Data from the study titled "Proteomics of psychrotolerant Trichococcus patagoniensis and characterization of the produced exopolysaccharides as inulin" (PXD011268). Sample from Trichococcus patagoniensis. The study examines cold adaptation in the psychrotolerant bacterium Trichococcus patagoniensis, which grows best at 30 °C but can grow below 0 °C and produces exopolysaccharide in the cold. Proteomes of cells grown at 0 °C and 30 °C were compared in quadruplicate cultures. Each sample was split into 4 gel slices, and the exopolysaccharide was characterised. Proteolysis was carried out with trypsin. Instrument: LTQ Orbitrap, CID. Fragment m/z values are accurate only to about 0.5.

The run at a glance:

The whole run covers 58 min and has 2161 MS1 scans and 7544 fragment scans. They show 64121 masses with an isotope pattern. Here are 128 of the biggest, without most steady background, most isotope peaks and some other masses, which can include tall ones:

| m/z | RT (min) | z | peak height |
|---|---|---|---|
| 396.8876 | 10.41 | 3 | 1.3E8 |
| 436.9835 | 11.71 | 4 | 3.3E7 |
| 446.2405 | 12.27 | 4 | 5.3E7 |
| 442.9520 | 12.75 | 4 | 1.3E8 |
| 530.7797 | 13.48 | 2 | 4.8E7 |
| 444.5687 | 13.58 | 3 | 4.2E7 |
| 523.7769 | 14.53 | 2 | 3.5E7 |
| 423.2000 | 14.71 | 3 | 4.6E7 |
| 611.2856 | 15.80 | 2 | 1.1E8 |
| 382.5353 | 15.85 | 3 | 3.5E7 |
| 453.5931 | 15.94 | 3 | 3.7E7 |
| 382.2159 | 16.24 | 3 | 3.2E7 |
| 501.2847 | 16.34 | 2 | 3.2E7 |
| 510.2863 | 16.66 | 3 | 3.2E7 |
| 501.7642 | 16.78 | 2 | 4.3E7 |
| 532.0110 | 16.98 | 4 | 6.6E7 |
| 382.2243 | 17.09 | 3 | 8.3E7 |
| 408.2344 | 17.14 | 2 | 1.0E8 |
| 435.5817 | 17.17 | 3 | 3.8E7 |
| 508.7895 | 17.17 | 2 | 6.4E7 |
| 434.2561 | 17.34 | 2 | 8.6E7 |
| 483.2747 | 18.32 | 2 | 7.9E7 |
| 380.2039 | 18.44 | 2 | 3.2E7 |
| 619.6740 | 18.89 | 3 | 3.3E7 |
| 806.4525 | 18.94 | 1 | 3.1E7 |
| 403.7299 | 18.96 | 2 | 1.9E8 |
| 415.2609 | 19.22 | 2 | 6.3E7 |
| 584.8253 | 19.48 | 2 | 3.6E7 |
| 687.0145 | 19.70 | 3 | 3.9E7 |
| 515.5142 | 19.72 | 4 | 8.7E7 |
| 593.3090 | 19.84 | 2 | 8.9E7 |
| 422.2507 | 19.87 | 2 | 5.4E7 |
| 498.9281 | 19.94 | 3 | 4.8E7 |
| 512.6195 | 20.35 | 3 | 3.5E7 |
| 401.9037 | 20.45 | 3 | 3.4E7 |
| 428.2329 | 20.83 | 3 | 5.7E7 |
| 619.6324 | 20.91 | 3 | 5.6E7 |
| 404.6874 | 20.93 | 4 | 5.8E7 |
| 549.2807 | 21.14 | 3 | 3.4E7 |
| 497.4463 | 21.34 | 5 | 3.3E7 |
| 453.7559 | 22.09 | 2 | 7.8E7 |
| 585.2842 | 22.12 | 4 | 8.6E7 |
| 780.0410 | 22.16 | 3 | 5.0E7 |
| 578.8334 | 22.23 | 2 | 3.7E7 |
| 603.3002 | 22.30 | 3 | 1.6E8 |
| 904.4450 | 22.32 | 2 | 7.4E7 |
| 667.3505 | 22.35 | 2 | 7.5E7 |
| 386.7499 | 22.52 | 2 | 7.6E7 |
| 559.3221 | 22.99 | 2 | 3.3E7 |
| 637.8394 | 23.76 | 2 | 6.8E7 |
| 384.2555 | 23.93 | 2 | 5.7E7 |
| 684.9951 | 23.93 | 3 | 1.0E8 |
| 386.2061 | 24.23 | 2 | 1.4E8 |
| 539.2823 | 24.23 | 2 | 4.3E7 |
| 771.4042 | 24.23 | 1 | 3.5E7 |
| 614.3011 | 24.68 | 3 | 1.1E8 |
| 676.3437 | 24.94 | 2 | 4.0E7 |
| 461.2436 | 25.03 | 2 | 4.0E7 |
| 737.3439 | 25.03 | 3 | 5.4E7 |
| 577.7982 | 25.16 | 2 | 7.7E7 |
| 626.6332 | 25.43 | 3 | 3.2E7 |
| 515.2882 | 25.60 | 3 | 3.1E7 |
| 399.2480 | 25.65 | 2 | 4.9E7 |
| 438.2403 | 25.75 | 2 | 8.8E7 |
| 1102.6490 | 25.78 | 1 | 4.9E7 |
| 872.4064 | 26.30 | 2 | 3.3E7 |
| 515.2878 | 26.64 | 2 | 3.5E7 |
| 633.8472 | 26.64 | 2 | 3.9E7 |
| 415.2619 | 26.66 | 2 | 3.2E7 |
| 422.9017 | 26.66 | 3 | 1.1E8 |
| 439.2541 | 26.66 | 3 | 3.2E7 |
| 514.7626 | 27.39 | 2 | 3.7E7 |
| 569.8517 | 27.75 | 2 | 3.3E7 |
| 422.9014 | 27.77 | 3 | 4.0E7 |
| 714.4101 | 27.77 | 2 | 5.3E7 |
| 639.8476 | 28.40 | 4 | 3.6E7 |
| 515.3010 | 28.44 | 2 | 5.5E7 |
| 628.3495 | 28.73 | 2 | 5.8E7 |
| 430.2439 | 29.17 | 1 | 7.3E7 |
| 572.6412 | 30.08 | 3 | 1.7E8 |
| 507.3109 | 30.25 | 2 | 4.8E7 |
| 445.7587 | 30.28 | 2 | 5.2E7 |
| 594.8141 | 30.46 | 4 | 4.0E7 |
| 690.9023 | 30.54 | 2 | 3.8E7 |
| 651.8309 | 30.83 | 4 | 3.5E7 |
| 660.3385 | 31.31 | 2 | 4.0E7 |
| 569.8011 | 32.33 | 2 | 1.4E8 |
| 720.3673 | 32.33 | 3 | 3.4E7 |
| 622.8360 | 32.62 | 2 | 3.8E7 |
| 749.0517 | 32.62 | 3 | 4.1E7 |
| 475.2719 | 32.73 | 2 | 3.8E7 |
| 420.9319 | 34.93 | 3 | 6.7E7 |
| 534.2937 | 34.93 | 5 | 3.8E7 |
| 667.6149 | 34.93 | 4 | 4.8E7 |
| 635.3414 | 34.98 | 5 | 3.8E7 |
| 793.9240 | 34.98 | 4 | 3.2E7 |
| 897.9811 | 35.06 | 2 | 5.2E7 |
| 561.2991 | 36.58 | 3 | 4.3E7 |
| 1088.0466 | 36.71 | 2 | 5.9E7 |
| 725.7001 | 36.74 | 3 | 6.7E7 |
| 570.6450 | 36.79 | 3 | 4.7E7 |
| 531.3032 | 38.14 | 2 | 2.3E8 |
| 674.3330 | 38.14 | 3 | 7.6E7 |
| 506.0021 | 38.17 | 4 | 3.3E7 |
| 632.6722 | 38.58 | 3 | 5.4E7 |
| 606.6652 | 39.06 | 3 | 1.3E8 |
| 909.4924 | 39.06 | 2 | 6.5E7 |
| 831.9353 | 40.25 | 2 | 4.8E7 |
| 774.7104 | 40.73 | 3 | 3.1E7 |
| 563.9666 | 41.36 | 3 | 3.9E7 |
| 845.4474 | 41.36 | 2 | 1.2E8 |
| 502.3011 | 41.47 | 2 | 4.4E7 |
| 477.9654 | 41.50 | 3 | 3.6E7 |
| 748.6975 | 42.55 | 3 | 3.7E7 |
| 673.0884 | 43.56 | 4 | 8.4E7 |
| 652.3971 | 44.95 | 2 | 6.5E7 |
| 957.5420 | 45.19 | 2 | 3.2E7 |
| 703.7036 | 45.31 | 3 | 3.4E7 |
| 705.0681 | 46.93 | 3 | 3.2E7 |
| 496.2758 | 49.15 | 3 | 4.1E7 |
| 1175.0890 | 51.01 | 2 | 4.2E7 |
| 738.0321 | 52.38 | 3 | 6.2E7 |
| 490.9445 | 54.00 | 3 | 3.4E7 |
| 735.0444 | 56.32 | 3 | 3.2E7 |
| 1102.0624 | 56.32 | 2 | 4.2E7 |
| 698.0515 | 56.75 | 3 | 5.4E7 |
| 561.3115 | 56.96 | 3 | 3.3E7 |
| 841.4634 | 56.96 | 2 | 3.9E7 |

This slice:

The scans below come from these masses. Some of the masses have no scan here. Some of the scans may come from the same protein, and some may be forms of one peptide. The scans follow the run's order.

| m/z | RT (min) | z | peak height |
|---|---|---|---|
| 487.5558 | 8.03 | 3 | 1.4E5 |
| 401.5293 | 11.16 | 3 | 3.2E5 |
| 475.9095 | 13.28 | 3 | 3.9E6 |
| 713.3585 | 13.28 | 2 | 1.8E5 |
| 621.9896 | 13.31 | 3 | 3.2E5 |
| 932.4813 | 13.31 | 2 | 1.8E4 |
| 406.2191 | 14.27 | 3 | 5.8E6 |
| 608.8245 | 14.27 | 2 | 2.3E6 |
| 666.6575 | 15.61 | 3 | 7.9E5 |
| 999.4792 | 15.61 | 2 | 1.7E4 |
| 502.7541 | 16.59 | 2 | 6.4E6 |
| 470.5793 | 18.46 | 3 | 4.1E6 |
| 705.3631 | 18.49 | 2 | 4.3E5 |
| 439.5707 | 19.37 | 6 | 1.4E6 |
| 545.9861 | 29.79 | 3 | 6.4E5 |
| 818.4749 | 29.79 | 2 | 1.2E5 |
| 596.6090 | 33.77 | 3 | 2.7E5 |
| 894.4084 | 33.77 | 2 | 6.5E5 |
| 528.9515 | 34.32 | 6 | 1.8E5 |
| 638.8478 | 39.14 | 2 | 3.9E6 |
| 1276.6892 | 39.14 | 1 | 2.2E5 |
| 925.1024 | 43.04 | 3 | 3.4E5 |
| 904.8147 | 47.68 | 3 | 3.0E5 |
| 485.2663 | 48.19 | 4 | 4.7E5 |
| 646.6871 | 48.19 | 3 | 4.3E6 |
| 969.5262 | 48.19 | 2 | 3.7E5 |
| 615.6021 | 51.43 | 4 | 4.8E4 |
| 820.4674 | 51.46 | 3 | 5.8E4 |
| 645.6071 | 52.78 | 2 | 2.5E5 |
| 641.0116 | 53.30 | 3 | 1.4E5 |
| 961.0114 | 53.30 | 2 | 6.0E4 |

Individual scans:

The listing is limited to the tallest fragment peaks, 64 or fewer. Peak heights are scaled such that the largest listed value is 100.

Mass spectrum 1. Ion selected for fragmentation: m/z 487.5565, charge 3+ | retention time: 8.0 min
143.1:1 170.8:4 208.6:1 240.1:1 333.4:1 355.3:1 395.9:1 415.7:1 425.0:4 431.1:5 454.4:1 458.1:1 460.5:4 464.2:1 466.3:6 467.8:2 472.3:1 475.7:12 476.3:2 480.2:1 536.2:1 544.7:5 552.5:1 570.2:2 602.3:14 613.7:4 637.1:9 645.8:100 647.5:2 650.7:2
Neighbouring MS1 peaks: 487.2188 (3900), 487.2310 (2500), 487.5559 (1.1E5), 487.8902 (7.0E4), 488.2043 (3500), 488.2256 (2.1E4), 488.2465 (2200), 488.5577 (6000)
Ranking: {"GLSDEETRNHM[Oxidation]R": "confident, 99%"}
Protein: Uncharacterized protein (UPF0371 family) (C8U37_1271, A0A2T5I9Z1)
Interpreted peaks:
431.1	y10+++
544.7	y8++
602.3	y9++
637.1	y10-H2O++ or y10-NH3++
645.8	y10++

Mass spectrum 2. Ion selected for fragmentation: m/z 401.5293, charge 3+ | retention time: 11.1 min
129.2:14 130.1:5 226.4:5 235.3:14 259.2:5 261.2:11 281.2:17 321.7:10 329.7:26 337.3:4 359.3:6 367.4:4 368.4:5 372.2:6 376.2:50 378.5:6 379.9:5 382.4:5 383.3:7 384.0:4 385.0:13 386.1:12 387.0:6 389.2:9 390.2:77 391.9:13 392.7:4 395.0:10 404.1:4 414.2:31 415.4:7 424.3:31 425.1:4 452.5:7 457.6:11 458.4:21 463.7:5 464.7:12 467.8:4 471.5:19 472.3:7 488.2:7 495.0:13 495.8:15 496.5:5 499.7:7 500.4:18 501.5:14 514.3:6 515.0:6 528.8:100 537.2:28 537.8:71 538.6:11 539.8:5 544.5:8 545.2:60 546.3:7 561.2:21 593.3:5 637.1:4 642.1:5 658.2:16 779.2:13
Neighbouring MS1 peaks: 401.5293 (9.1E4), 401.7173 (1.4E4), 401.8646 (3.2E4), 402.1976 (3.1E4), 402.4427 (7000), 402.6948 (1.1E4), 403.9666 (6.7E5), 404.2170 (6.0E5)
Ranking: {"ARGEMPHYGGK": "confident, 99%"}
Protein: Glutamate--tRNA ligase (gltX, A0A2T5IJI4)
Interpreted peaks:
261.2	y3
281.2	y5++
321.7	b6++
329.7	y6++
390.2	b7++
414.2	b4
415.4	b4 isotope
424.3	y4
425.1	y4 isotope
471.5	b8++
488.2	y9++
500.4	b9++
528.8	b10++
545.2	b5
546.3	b5 isotope
561.2	y5
642.1	b6
658.2	y6
779.2	b7

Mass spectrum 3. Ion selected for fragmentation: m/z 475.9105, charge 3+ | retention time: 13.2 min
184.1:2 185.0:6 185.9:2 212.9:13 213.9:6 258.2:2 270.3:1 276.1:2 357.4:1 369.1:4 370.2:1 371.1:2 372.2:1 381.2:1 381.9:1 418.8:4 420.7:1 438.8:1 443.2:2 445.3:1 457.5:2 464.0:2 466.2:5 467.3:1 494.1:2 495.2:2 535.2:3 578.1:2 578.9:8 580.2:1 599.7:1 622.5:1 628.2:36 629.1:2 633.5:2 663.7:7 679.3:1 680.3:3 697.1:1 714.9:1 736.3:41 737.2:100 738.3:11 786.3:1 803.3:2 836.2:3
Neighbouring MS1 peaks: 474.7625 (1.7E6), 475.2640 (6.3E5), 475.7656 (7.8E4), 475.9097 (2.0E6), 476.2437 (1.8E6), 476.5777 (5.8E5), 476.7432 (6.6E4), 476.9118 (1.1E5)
Ranking: {"VAVSGQM[Oxidation]HGPEIGK": "fairly confident, 90%"}
Protein: Glutamate--tRNA ligase (gltX, A0A2T5IJI4)
Interpreted peaks:
369.1	y7++
535.2	y10++
578.9	y11++
628.2	y12++
663.7	y13++
737.2	y7
738.3	y7 isotope

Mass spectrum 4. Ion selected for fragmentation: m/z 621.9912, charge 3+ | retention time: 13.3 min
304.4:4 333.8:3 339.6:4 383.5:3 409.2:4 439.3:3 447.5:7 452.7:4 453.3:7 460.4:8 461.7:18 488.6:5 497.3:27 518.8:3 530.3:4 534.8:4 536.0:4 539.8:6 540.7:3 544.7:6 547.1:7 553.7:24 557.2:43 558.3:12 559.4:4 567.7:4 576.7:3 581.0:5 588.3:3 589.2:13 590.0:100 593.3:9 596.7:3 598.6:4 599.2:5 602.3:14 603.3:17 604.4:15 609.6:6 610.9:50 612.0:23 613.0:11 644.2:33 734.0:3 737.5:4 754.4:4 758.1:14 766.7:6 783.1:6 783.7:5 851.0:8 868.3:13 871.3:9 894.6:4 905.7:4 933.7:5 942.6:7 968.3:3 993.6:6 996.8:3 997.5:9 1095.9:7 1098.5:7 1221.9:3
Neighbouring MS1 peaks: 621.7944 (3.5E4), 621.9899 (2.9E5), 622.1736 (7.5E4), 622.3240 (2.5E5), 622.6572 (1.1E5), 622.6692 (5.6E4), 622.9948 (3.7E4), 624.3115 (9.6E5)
Ranking: {"KTEQAHAGVALNPSSPEK": "confident, 99%"}
Protein: Phosphate:Na+ symporter (C8U37_103184, A0A2T5IPQ2)
Interpreted peaks:
460.4	y4
461.7	b9++
497.3	b10++
547.1	y5
553.7	b11++
602.3	b12-NH3++ or b12-H2O++
610.9	b12++
644.2	y6
758.1	y7
868.3	y17++
871.3	y8
993.6	b10
1098.5	y11

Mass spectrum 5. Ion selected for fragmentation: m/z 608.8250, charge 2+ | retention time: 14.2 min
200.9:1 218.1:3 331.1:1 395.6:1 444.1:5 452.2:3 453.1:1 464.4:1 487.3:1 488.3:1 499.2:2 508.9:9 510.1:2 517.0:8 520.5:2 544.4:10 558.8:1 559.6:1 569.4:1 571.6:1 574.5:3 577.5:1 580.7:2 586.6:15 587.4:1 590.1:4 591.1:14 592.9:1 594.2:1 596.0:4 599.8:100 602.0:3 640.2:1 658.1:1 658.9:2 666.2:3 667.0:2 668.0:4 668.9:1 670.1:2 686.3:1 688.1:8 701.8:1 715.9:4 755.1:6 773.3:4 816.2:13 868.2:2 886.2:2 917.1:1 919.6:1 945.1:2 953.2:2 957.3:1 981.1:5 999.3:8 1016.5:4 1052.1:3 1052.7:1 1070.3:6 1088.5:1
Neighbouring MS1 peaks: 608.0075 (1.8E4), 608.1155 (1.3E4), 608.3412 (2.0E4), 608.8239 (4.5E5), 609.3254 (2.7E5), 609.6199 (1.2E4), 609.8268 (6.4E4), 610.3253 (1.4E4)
Ranking: {"EAAEKEDLIAK": "confident, 99%"}
Protein: trans-2-enoyl-CoA reductase (NAD(+)) (C8U37_11826, A0A2T5IEH6)
Interpreted peaks:
218.1	y2
444.1	y4
508.9	y9++
544.4	y10++
599.8	precursor-H2O++
688.1	y6
755.1	b7-H2O
773.3	b7
816.2	y7
886.2	b8
945.1	y8
1016.5	y9
1070.3	b10

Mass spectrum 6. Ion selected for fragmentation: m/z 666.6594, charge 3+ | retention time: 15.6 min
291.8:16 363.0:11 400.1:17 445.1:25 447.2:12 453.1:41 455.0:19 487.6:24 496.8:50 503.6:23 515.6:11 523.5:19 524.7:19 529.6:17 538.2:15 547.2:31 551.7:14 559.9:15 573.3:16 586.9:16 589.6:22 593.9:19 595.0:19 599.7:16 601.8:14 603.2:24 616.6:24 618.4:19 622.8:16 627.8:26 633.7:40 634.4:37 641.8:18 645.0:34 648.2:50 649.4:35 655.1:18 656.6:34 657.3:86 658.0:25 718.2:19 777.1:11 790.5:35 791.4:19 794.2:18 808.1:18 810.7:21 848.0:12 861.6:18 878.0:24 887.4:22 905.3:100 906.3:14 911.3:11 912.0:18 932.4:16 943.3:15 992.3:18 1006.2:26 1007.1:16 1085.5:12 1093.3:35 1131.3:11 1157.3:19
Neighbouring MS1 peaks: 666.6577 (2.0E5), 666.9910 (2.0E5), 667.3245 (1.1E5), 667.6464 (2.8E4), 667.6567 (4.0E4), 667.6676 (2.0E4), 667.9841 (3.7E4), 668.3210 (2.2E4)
Ranking: {"ITGKESVYQSPTDM[Oxidation]GVNR": "confident, 99%"}
Protein: Uncharacterized protein (UPF0371 family) (C8U37_1271, A0A2T5I9Z1)
Interpreted peaks:
400.1	b4
445.1	y4
453.1	y8++
496.8	y9++
503.6	b9++
538.2	b10-H2O++
547.2	b10++
777.1	b14++
808.1	y7
905.3	y8
906.3	y8 isotope
992.3	y9
1006.2	b9
1007.1	b9 isotope
1093.3	b10

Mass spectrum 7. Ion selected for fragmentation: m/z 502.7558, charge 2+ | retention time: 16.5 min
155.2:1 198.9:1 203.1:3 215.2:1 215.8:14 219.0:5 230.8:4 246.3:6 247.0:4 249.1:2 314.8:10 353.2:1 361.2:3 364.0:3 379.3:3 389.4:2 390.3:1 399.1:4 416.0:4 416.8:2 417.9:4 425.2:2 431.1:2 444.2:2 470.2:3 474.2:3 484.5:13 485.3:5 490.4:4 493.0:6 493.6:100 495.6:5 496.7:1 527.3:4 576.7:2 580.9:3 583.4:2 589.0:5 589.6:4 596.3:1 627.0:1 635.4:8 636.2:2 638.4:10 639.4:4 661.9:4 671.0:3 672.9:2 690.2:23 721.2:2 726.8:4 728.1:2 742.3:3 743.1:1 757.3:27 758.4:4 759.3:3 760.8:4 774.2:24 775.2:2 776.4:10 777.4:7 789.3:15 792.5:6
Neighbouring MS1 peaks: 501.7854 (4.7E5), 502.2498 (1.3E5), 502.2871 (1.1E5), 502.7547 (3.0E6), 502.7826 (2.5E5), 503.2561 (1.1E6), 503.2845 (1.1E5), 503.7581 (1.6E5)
Ranking: {"TNVTDLDAR": "confident, 99%"}
Protein: Oligopeptide transport system substrate-binding protein (C8U37_10833, A0A2T5IKW5)
Interpreted peaks:
215.8	b2
314.8	b3
361.2	y3
399.1	b4-NH3
416.0	b4
474.2	y4
493.6	precursor-H2O++
690.2	y6
742.3	b7-NH3
789.3	y7

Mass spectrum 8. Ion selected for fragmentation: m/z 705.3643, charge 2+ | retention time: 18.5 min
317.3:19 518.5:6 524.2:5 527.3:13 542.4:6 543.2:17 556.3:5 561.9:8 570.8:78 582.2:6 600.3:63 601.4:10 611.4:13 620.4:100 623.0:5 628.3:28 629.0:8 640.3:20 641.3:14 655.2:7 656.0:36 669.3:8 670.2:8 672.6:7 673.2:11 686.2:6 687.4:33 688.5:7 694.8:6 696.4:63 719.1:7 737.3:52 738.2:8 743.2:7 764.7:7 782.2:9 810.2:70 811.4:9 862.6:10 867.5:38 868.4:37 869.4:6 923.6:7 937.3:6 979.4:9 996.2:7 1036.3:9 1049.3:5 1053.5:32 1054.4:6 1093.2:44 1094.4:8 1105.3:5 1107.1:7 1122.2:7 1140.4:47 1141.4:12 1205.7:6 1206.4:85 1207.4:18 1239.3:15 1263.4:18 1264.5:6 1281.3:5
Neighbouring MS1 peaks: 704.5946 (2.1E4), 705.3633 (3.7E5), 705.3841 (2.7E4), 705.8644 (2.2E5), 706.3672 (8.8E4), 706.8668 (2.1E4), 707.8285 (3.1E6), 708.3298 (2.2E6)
Relative to scan 3, the neutral mass is about 16.00 Da lighter. Shared peaks include that scan's y7. Shifted by that mass, divided by the ion's charge: scan 3's y10++ to 527.3, y11++ to 570.8, y12++ to 620.4, y13++ to 656.0.
Ranking: {"VAVSGQMHGPEIGK": "confident, 99%"}
Protein: Glutamate--tRNA ligase (gltX, A0A2T5IJI4)
Interpreted peaks:
317.3	y3
524.2	b6-H2O
527.3	y10++
542.4	b6
543.2	y5
561.9	y11-H2O++
570.8	y11++
582.2	y6-H2O
600.3	y6
601.4	y6 isotope
611.4	y12-H2O++
620.4	y12++
655.2	b7-H2O
656.0	y13++
673.2	b7
696.4	precursor-H2O++
719.1	y7-H2O
737.3	y7
738.2	y7 isotope
782.2	a8
810.2	b8
867.5	b9
868.4	y8
869.4	y8 isotope
979.4	y9-NH3
996.2	y9
1036.3	y10-NH3
1053.5	y10
1054.4	y10 isotope
1093.2	b11
1140.4	y11
1141.4	y11 isotope
1206.4	b12
1207.4	b12 isotope
1239.3	y12
1263.4	b13
1264.5	b13 isotope

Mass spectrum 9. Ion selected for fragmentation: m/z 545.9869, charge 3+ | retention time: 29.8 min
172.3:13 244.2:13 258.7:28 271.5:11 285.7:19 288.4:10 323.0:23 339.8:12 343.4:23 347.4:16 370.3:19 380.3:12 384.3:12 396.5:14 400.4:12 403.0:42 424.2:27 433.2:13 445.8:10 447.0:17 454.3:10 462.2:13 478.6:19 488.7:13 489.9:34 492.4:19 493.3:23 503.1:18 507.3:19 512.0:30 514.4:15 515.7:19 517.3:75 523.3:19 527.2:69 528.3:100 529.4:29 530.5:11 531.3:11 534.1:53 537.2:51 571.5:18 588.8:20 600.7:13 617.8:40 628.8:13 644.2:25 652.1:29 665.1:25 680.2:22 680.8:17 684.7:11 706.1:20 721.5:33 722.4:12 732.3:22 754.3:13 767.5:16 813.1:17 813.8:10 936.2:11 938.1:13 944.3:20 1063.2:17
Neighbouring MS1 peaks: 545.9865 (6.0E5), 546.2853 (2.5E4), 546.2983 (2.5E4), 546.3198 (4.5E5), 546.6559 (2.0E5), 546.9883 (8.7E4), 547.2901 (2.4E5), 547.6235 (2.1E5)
Ranking: {"KVLIIGASSSYGLATR": "fairly confident, 95%"}
Protein: trans-2-enoyl-CoA reductase (NAD(+)) (C8U37_11826, A0A2T5IEH6)
Interpreted peaks:
384.3	y7++
454.3	b4
517.3	y5
588.8	b12++
680.2	y6
680.8	b14++
767.5	y7

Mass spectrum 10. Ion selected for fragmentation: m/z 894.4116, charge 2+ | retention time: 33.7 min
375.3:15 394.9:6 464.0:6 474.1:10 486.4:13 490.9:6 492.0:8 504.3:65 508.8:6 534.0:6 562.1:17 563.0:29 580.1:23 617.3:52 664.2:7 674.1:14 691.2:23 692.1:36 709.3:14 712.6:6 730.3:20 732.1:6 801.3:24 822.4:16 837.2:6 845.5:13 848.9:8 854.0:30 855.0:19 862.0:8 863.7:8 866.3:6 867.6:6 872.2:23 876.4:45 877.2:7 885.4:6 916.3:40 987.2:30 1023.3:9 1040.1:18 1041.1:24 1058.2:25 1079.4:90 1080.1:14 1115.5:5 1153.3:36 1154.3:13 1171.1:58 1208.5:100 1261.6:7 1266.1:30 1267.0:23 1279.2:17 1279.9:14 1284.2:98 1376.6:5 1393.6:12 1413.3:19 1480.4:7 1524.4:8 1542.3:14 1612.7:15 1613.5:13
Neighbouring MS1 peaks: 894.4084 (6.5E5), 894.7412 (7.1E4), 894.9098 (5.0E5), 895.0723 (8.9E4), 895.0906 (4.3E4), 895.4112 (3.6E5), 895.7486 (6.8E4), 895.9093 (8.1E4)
Ranking: {"SGYSNAEYDALIEEAR": "confident, 99%"}
Protein: Oligopeptide transport system substrate-binding protein (C8U37_10833, A0A2T5IKW5)
Interpreted peaks:
394.9	b4
492.0	b5-NH3
562.1	b6-H2O
563.0	b6-NH3
580.1	b6
617.3	y5
691.2	b7-H2O
692.1	b7-NH3
709.3	b7
730.3	y6
801.3	y7
822.4	y14++
872.2	b8
885.4	precursor-H2O++
916.3	y8
987.2	b9
1058.2	b10
1079.4	y9
1153.3	b11-H2O
1154.3	b11-H2O isotope
1208.5	y10
1376.6	y12-NH3
1393.6	y12
1480.4	y13

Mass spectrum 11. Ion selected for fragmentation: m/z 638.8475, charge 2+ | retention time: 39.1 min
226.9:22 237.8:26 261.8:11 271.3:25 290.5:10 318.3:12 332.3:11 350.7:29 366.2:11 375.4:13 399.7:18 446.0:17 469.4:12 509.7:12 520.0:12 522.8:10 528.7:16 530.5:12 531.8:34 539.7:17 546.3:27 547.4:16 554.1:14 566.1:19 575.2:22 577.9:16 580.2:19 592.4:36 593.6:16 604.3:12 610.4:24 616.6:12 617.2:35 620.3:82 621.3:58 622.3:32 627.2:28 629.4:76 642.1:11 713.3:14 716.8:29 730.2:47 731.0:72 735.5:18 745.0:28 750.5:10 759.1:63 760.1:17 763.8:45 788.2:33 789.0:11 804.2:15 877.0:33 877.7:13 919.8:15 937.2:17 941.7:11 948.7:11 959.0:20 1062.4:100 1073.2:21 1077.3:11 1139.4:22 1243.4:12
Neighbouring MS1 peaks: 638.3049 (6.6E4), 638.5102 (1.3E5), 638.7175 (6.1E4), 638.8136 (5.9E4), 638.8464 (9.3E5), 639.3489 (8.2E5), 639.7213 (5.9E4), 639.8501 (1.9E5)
Ranking: {"TINAFLADINGK": "confident, 99%"}
Protein: trans-2-enoyl-CoA reductase (NAD(+)) (C8U37_11826, A0A2T5IEH6)
Interpreted peaks:
531.8	y10++
546.3	y5
617.2	y6
629.4	precursor-H2O++
642.1	b6-H2O
713.3	b7-H2O or y7-NH3
730.2	y7
877.0	y8
1062.4	y10

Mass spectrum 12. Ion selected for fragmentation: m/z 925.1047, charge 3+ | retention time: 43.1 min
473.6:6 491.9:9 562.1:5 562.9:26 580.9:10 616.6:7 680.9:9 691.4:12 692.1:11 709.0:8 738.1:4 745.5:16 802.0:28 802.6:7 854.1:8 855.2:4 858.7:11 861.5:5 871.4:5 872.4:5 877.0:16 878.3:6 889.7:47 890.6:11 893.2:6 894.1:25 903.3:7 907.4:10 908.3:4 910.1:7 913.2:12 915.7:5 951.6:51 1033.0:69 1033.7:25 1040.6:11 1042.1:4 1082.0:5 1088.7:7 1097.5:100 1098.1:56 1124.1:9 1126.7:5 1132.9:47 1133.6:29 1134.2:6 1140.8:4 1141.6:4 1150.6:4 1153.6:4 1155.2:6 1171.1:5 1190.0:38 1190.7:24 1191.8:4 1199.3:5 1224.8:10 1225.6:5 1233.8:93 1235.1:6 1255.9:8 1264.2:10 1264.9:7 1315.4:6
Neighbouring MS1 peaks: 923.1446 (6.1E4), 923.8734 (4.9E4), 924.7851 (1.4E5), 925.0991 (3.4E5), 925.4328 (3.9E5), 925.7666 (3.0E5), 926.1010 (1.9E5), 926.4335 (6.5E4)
Ranking: {"SGYSNAEYDALIEEARTNVTDLDAR": "confident, 99%"}
Protein: Oligopeptide transport system substrate-binding protein (C8U37_10833, A0A2T5IKW5)
Interpreted peaks:
580.9	y10++
680.9	y12++
691.4	b7-H2O
745.5	y13++
802.0	y14++
858.7	y15++
872.4	b8
894.1	y16++
951.6	y17++
1033.0	y18++
1097.5	y19++
1124.1	y20-H2O++
1132.9	y20++
1150.6	b21++
1190.0	y21++
1224.8	y22-H2O++
1233.8	y22++
1255.9	b23-H2O++

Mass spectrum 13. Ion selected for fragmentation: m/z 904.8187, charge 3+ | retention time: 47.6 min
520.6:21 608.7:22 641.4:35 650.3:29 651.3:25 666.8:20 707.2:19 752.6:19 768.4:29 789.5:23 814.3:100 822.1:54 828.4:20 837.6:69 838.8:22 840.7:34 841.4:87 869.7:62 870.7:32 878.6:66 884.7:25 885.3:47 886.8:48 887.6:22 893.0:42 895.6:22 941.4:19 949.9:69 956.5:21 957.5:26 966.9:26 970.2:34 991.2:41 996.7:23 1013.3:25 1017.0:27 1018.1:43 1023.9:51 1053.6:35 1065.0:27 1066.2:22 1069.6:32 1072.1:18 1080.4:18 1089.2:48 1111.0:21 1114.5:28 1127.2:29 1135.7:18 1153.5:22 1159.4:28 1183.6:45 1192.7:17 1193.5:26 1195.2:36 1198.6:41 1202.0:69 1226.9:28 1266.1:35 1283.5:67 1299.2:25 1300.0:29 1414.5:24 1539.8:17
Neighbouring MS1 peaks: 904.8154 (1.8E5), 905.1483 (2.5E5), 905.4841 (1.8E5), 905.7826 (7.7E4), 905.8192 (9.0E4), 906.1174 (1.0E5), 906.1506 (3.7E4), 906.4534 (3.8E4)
Ranking: {"ALIQQLNKENFNTELAAYDILYK": "confident, 99%"}
Protein: trans-2-enoyl-CoA reductase (NAD(+)) (C8U37_11826, A0A2T5IEH6)
Interpreted peaks:
641.4	b11-H2O++ or y11-H2O++
707.2	y12++ or b12++
814.3	y6
822.1	b14++
837.6	y14++ or y21-H2O+++
878.6	b15++
885.3	y7
949.9	b17++
956.5	y8
957.5	y16-H2O++
966.9	y16++
1023.9	y17++
1069.6	y9
1089.2	b19++
1198.6	y10
1202.0	b21++
1283.5	b22++

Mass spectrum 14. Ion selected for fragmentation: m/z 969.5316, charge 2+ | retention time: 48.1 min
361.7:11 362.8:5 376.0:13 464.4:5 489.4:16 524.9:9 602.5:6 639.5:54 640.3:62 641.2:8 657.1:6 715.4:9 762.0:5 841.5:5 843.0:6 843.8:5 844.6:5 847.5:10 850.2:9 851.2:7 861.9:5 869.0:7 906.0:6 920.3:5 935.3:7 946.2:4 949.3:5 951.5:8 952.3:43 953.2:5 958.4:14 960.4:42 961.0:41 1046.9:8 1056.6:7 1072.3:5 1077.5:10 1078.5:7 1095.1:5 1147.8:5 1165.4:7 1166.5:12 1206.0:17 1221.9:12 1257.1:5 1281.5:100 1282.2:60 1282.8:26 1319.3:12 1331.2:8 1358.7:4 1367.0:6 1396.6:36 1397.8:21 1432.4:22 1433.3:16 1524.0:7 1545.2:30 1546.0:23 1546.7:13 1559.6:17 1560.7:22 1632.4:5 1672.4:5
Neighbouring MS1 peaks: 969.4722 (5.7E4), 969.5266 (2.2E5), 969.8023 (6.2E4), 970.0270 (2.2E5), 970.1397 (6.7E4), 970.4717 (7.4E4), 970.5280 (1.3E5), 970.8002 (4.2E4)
Ranking: {"QHIYDPLIDQLLLSNR": "confident, 99%"}
Protein: Glutamate--tRNA ligase (gltX, A0A2T5IJI4)
Interpreted peaks:
376.0	y3
489.4	y4
524.9	b4-NH3
640.3	b5-NH3
657.1	b5
715.4	y6
850.2	b7-NH3
958.4	y8
960.4	precursor-H2O++
1077.5	b9-H2O
1166.5	y10-H2O
1281.5	y11
1396.6	y12
1397.8	y12 isotope
1559.6	y13

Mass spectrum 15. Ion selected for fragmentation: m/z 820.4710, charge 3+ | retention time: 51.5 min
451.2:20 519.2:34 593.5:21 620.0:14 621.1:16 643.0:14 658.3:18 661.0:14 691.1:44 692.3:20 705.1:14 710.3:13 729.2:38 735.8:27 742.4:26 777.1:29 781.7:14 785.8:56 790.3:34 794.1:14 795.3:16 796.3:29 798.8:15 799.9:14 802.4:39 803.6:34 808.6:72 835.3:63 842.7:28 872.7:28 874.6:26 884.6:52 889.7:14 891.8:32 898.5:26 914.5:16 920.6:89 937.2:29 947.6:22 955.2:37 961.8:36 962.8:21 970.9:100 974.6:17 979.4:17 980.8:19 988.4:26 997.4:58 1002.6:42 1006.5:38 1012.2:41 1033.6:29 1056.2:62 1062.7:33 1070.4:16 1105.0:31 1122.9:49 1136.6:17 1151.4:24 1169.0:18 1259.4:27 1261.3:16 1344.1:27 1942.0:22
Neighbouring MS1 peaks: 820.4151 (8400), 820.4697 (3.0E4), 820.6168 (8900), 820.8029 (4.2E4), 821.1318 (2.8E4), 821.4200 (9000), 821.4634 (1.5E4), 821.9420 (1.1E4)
Ranking: {"TINAFLADINGKAQIVVATAVTTK": "fairly confident, 90%"}
Protein: trans-2-enoyl-CoA reductase (NAD(+)) (C8U37_11826, A0A2T5IEH6)
Interpreted peaks:
519.2	y5
620.0	y6
621.1	b12-H2O++ or b12-NH3++
691.1	y7
692.3	y7 isotope
729.2	b14++
785.8	b15++
790.3	y8
835.3	b16++
884.6	b17++
920.6	b18++
970.9	b19++
1002.6	y10
1006.5	b20++
1056.2	b21++
1122.9	y22++

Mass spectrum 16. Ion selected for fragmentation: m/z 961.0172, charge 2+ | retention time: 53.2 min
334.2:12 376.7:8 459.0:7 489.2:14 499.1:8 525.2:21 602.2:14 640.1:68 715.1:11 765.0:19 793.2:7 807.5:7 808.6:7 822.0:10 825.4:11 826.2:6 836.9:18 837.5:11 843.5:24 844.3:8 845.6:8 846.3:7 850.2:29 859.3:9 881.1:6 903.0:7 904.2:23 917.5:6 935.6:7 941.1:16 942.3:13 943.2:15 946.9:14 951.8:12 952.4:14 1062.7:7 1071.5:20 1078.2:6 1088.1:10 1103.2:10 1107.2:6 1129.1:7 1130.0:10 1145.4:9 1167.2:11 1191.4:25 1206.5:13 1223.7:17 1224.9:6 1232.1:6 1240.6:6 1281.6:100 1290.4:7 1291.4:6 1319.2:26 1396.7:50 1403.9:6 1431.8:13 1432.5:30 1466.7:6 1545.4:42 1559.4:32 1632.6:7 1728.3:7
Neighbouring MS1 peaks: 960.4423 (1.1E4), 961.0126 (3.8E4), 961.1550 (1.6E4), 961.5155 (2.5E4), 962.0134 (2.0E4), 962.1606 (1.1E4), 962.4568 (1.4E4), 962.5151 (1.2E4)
Compared with scan 14, the neutral mass is about 17.03 Da lighter. Shared peaks include scan 14's y4, y6, y11, y12 and y13. Shifted by that mass: scan 14's b5 to 640.1.
Ranking: {"[Gln->pyro-Glu]-QHIYDPLIDQLLLSNR": "confident, 99%"}
Protein: Glutamate--tRNA ligase (gltX, A0A2T5IJI4)
Interpreted peaks:
334.2	a3
489.2	y4
525.2	b4
602.2	y5
640.1	b5
715.1	y6
825.4	y7-H2O
836.9	y14++
843.5	y7
850.2	b7
951.8	precursor-H2O++
1071.5	y9
1078.2	b9
1206.5	b10
1281.6	y11
1396.7	y12
1432.5	b12
1545.4	b13
1559.4	y13
1632.6	b14

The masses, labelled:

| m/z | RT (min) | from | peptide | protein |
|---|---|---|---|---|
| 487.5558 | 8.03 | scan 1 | GLSDEETRNHM[Oxidation]R | Uncharacterized protein (UPF0371 family) (A0A2T5I9Z1) |
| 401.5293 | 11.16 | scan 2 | ARGEMPHYGGK | gltX |
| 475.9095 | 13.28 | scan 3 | VAVSGQM[Oxidation]HGPEIGK | gltX |
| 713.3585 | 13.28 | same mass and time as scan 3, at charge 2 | VAVSGQM[Oxidation]HGPEIGK | gltX |
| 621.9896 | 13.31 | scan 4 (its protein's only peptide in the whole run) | KTEQAHAGVALNPSSPEK | Phosphate:Na+ symporter (A0A2T5IPQ2) (rests on one peptide) |
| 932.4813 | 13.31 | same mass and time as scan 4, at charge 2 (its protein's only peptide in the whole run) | KTEQAHAGVALNPSSPEK | Phosphate:Na+ symporter (A0A2T5IPQ2) (rests on one peptide) |
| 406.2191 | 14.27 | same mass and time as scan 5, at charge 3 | EAAEKEDLIAK | trans-2-enoyl-CoA reductase (NAD(+)) (A0A2T5IEH6) |
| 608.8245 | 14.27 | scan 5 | EAAEKEDLIAK | trans-2-enoyl-CoA reductase (NAD(+)) (A0A2T5IEH6) |
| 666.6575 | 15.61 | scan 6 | ITGKESVYQSPTDM[Oxidation]GVNR | Uncharacterized protein (UPF0371 family) (A0A2T5I9Z1) |
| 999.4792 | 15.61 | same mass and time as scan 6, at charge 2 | ITGKESVYQSPTDM[Oxidation]GVNR | Uncharacterized protein (UPF0371 family) (A0A2T5I9Z1) |
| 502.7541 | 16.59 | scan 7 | TNVTDLDAR | Oligopeptide transport system substrate-binding protein (A0A2T5IKW5) |
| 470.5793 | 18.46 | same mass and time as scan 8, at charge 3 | VAVSGQMHGPEIGK | gltX |
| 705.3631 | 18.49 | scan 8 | VAVSGQMHGPEIGK | gltX |
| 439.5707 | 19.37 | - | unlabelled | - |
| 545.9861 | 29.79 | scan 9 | KVLIIGASSSYGLATR | trans-2-enoyl-CoA reductase (NAD(+)) (A0A2T5IEH6) |
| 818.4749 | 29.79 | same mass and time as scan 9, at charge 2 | KVLIIGASSSYGLATR | trans-2-enoyl-CoA reductase (NAD(+)) (A0A2T5IEH6) |
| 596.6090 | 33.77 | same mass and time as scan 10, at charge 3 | SGYSNAEYDALIEEAR | Oligopeptide transport system substrate-binding protein (A0A2T5IKW5) |
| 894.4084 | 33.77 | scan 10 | SGYSNAEYDALIEEAR | Oligopeptide transport system substrate-binding protein (A0A2T5IKW5) |
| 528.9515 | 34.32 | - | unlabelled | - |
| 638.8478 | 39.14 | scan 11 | TINAFLADINGK | trans-2-enoyl-CoA reductase (NAD(+)) (A0A2T5IEH6) |
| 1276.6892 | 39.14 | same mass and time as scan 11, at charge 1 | TINAFLADINGK | trans-2-enoyl-CoA reductase (NAD(+)) (A0A2T5IEH6) |
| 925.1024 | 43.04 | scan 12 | SGYSNAEYDALIEEARTNVTDLDAR | Oligopeptide transport system substrate-binding protein (A0A2T5IKW5) |
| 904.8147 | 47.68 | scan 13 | ALIQQLNKENFNTELAAYDILYK | trans-2-enoyl-CoA reductase (NAD(+)) (A0A2T5IEH6) |
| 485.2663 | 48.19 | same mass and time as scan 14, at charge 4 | QHIYDPLIDQLLLSNR | gltX |
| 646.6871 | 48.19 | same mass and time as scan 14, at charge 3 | QHIYDPLIDQLLLSNR | gltX |
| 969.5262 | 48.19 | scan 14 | QHIYDPLIDQLLLSNR | gltX |
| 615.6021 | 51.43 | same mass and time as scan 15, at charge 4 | TINAFLADINGKAQIVVATAVTTK | trans-2-enoyl-CoA reductase (NAD(+)) (A0A2T5IEH6) |
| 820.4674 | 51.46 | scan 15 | TINAFLADINGKAQIVVATAVTTK | trans-2-enoyl-CoA reductase (NAD(+)) (A0A2T5IEH6) |
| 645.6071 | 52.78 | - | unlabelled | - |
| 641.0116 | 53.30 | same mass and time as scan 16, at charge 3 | [Gln->pyro-Glu]-QHIYDPLIDQLLLSNR | gltX |
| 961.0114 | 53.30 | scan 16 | [Gln->pyro-Glu]-QHIYDPLIDQLLLSNR | gltX |

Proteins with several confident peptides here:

- Scans 1 and 6: 2 peptides of Uncharacterized protein (UPF0371 family) (C8U37_1271, A0A2T5I9Z1). These scans cover residues 268-285 and 318-329 of its 502 residues.
- Scans 2, 3, 8, 14 and 16: 3 peptides of Glutamate--tRNA ligase (gltX, A0A2T5IJI4). These scans cover residues 89-104, 124-134 and 455-468 of its 489 residues.
- Scans 5, 9, 11, 13 and 15: 5 peptides of trans-2-enoyl-CoA reductase (NAD(+)) (C8U37_11826, A0A2T5IEH6). These scans cover residues 43-58, 97-107, 255-278 and 348-370 of its 398 residues.
- Scans 7, 10 and 12: 3 peptides of Oligopeptide transport system substrate-binding protein (C8U37_10833, A0A2T5IKW5). These scans cover residues 475-499 of its 558 residues.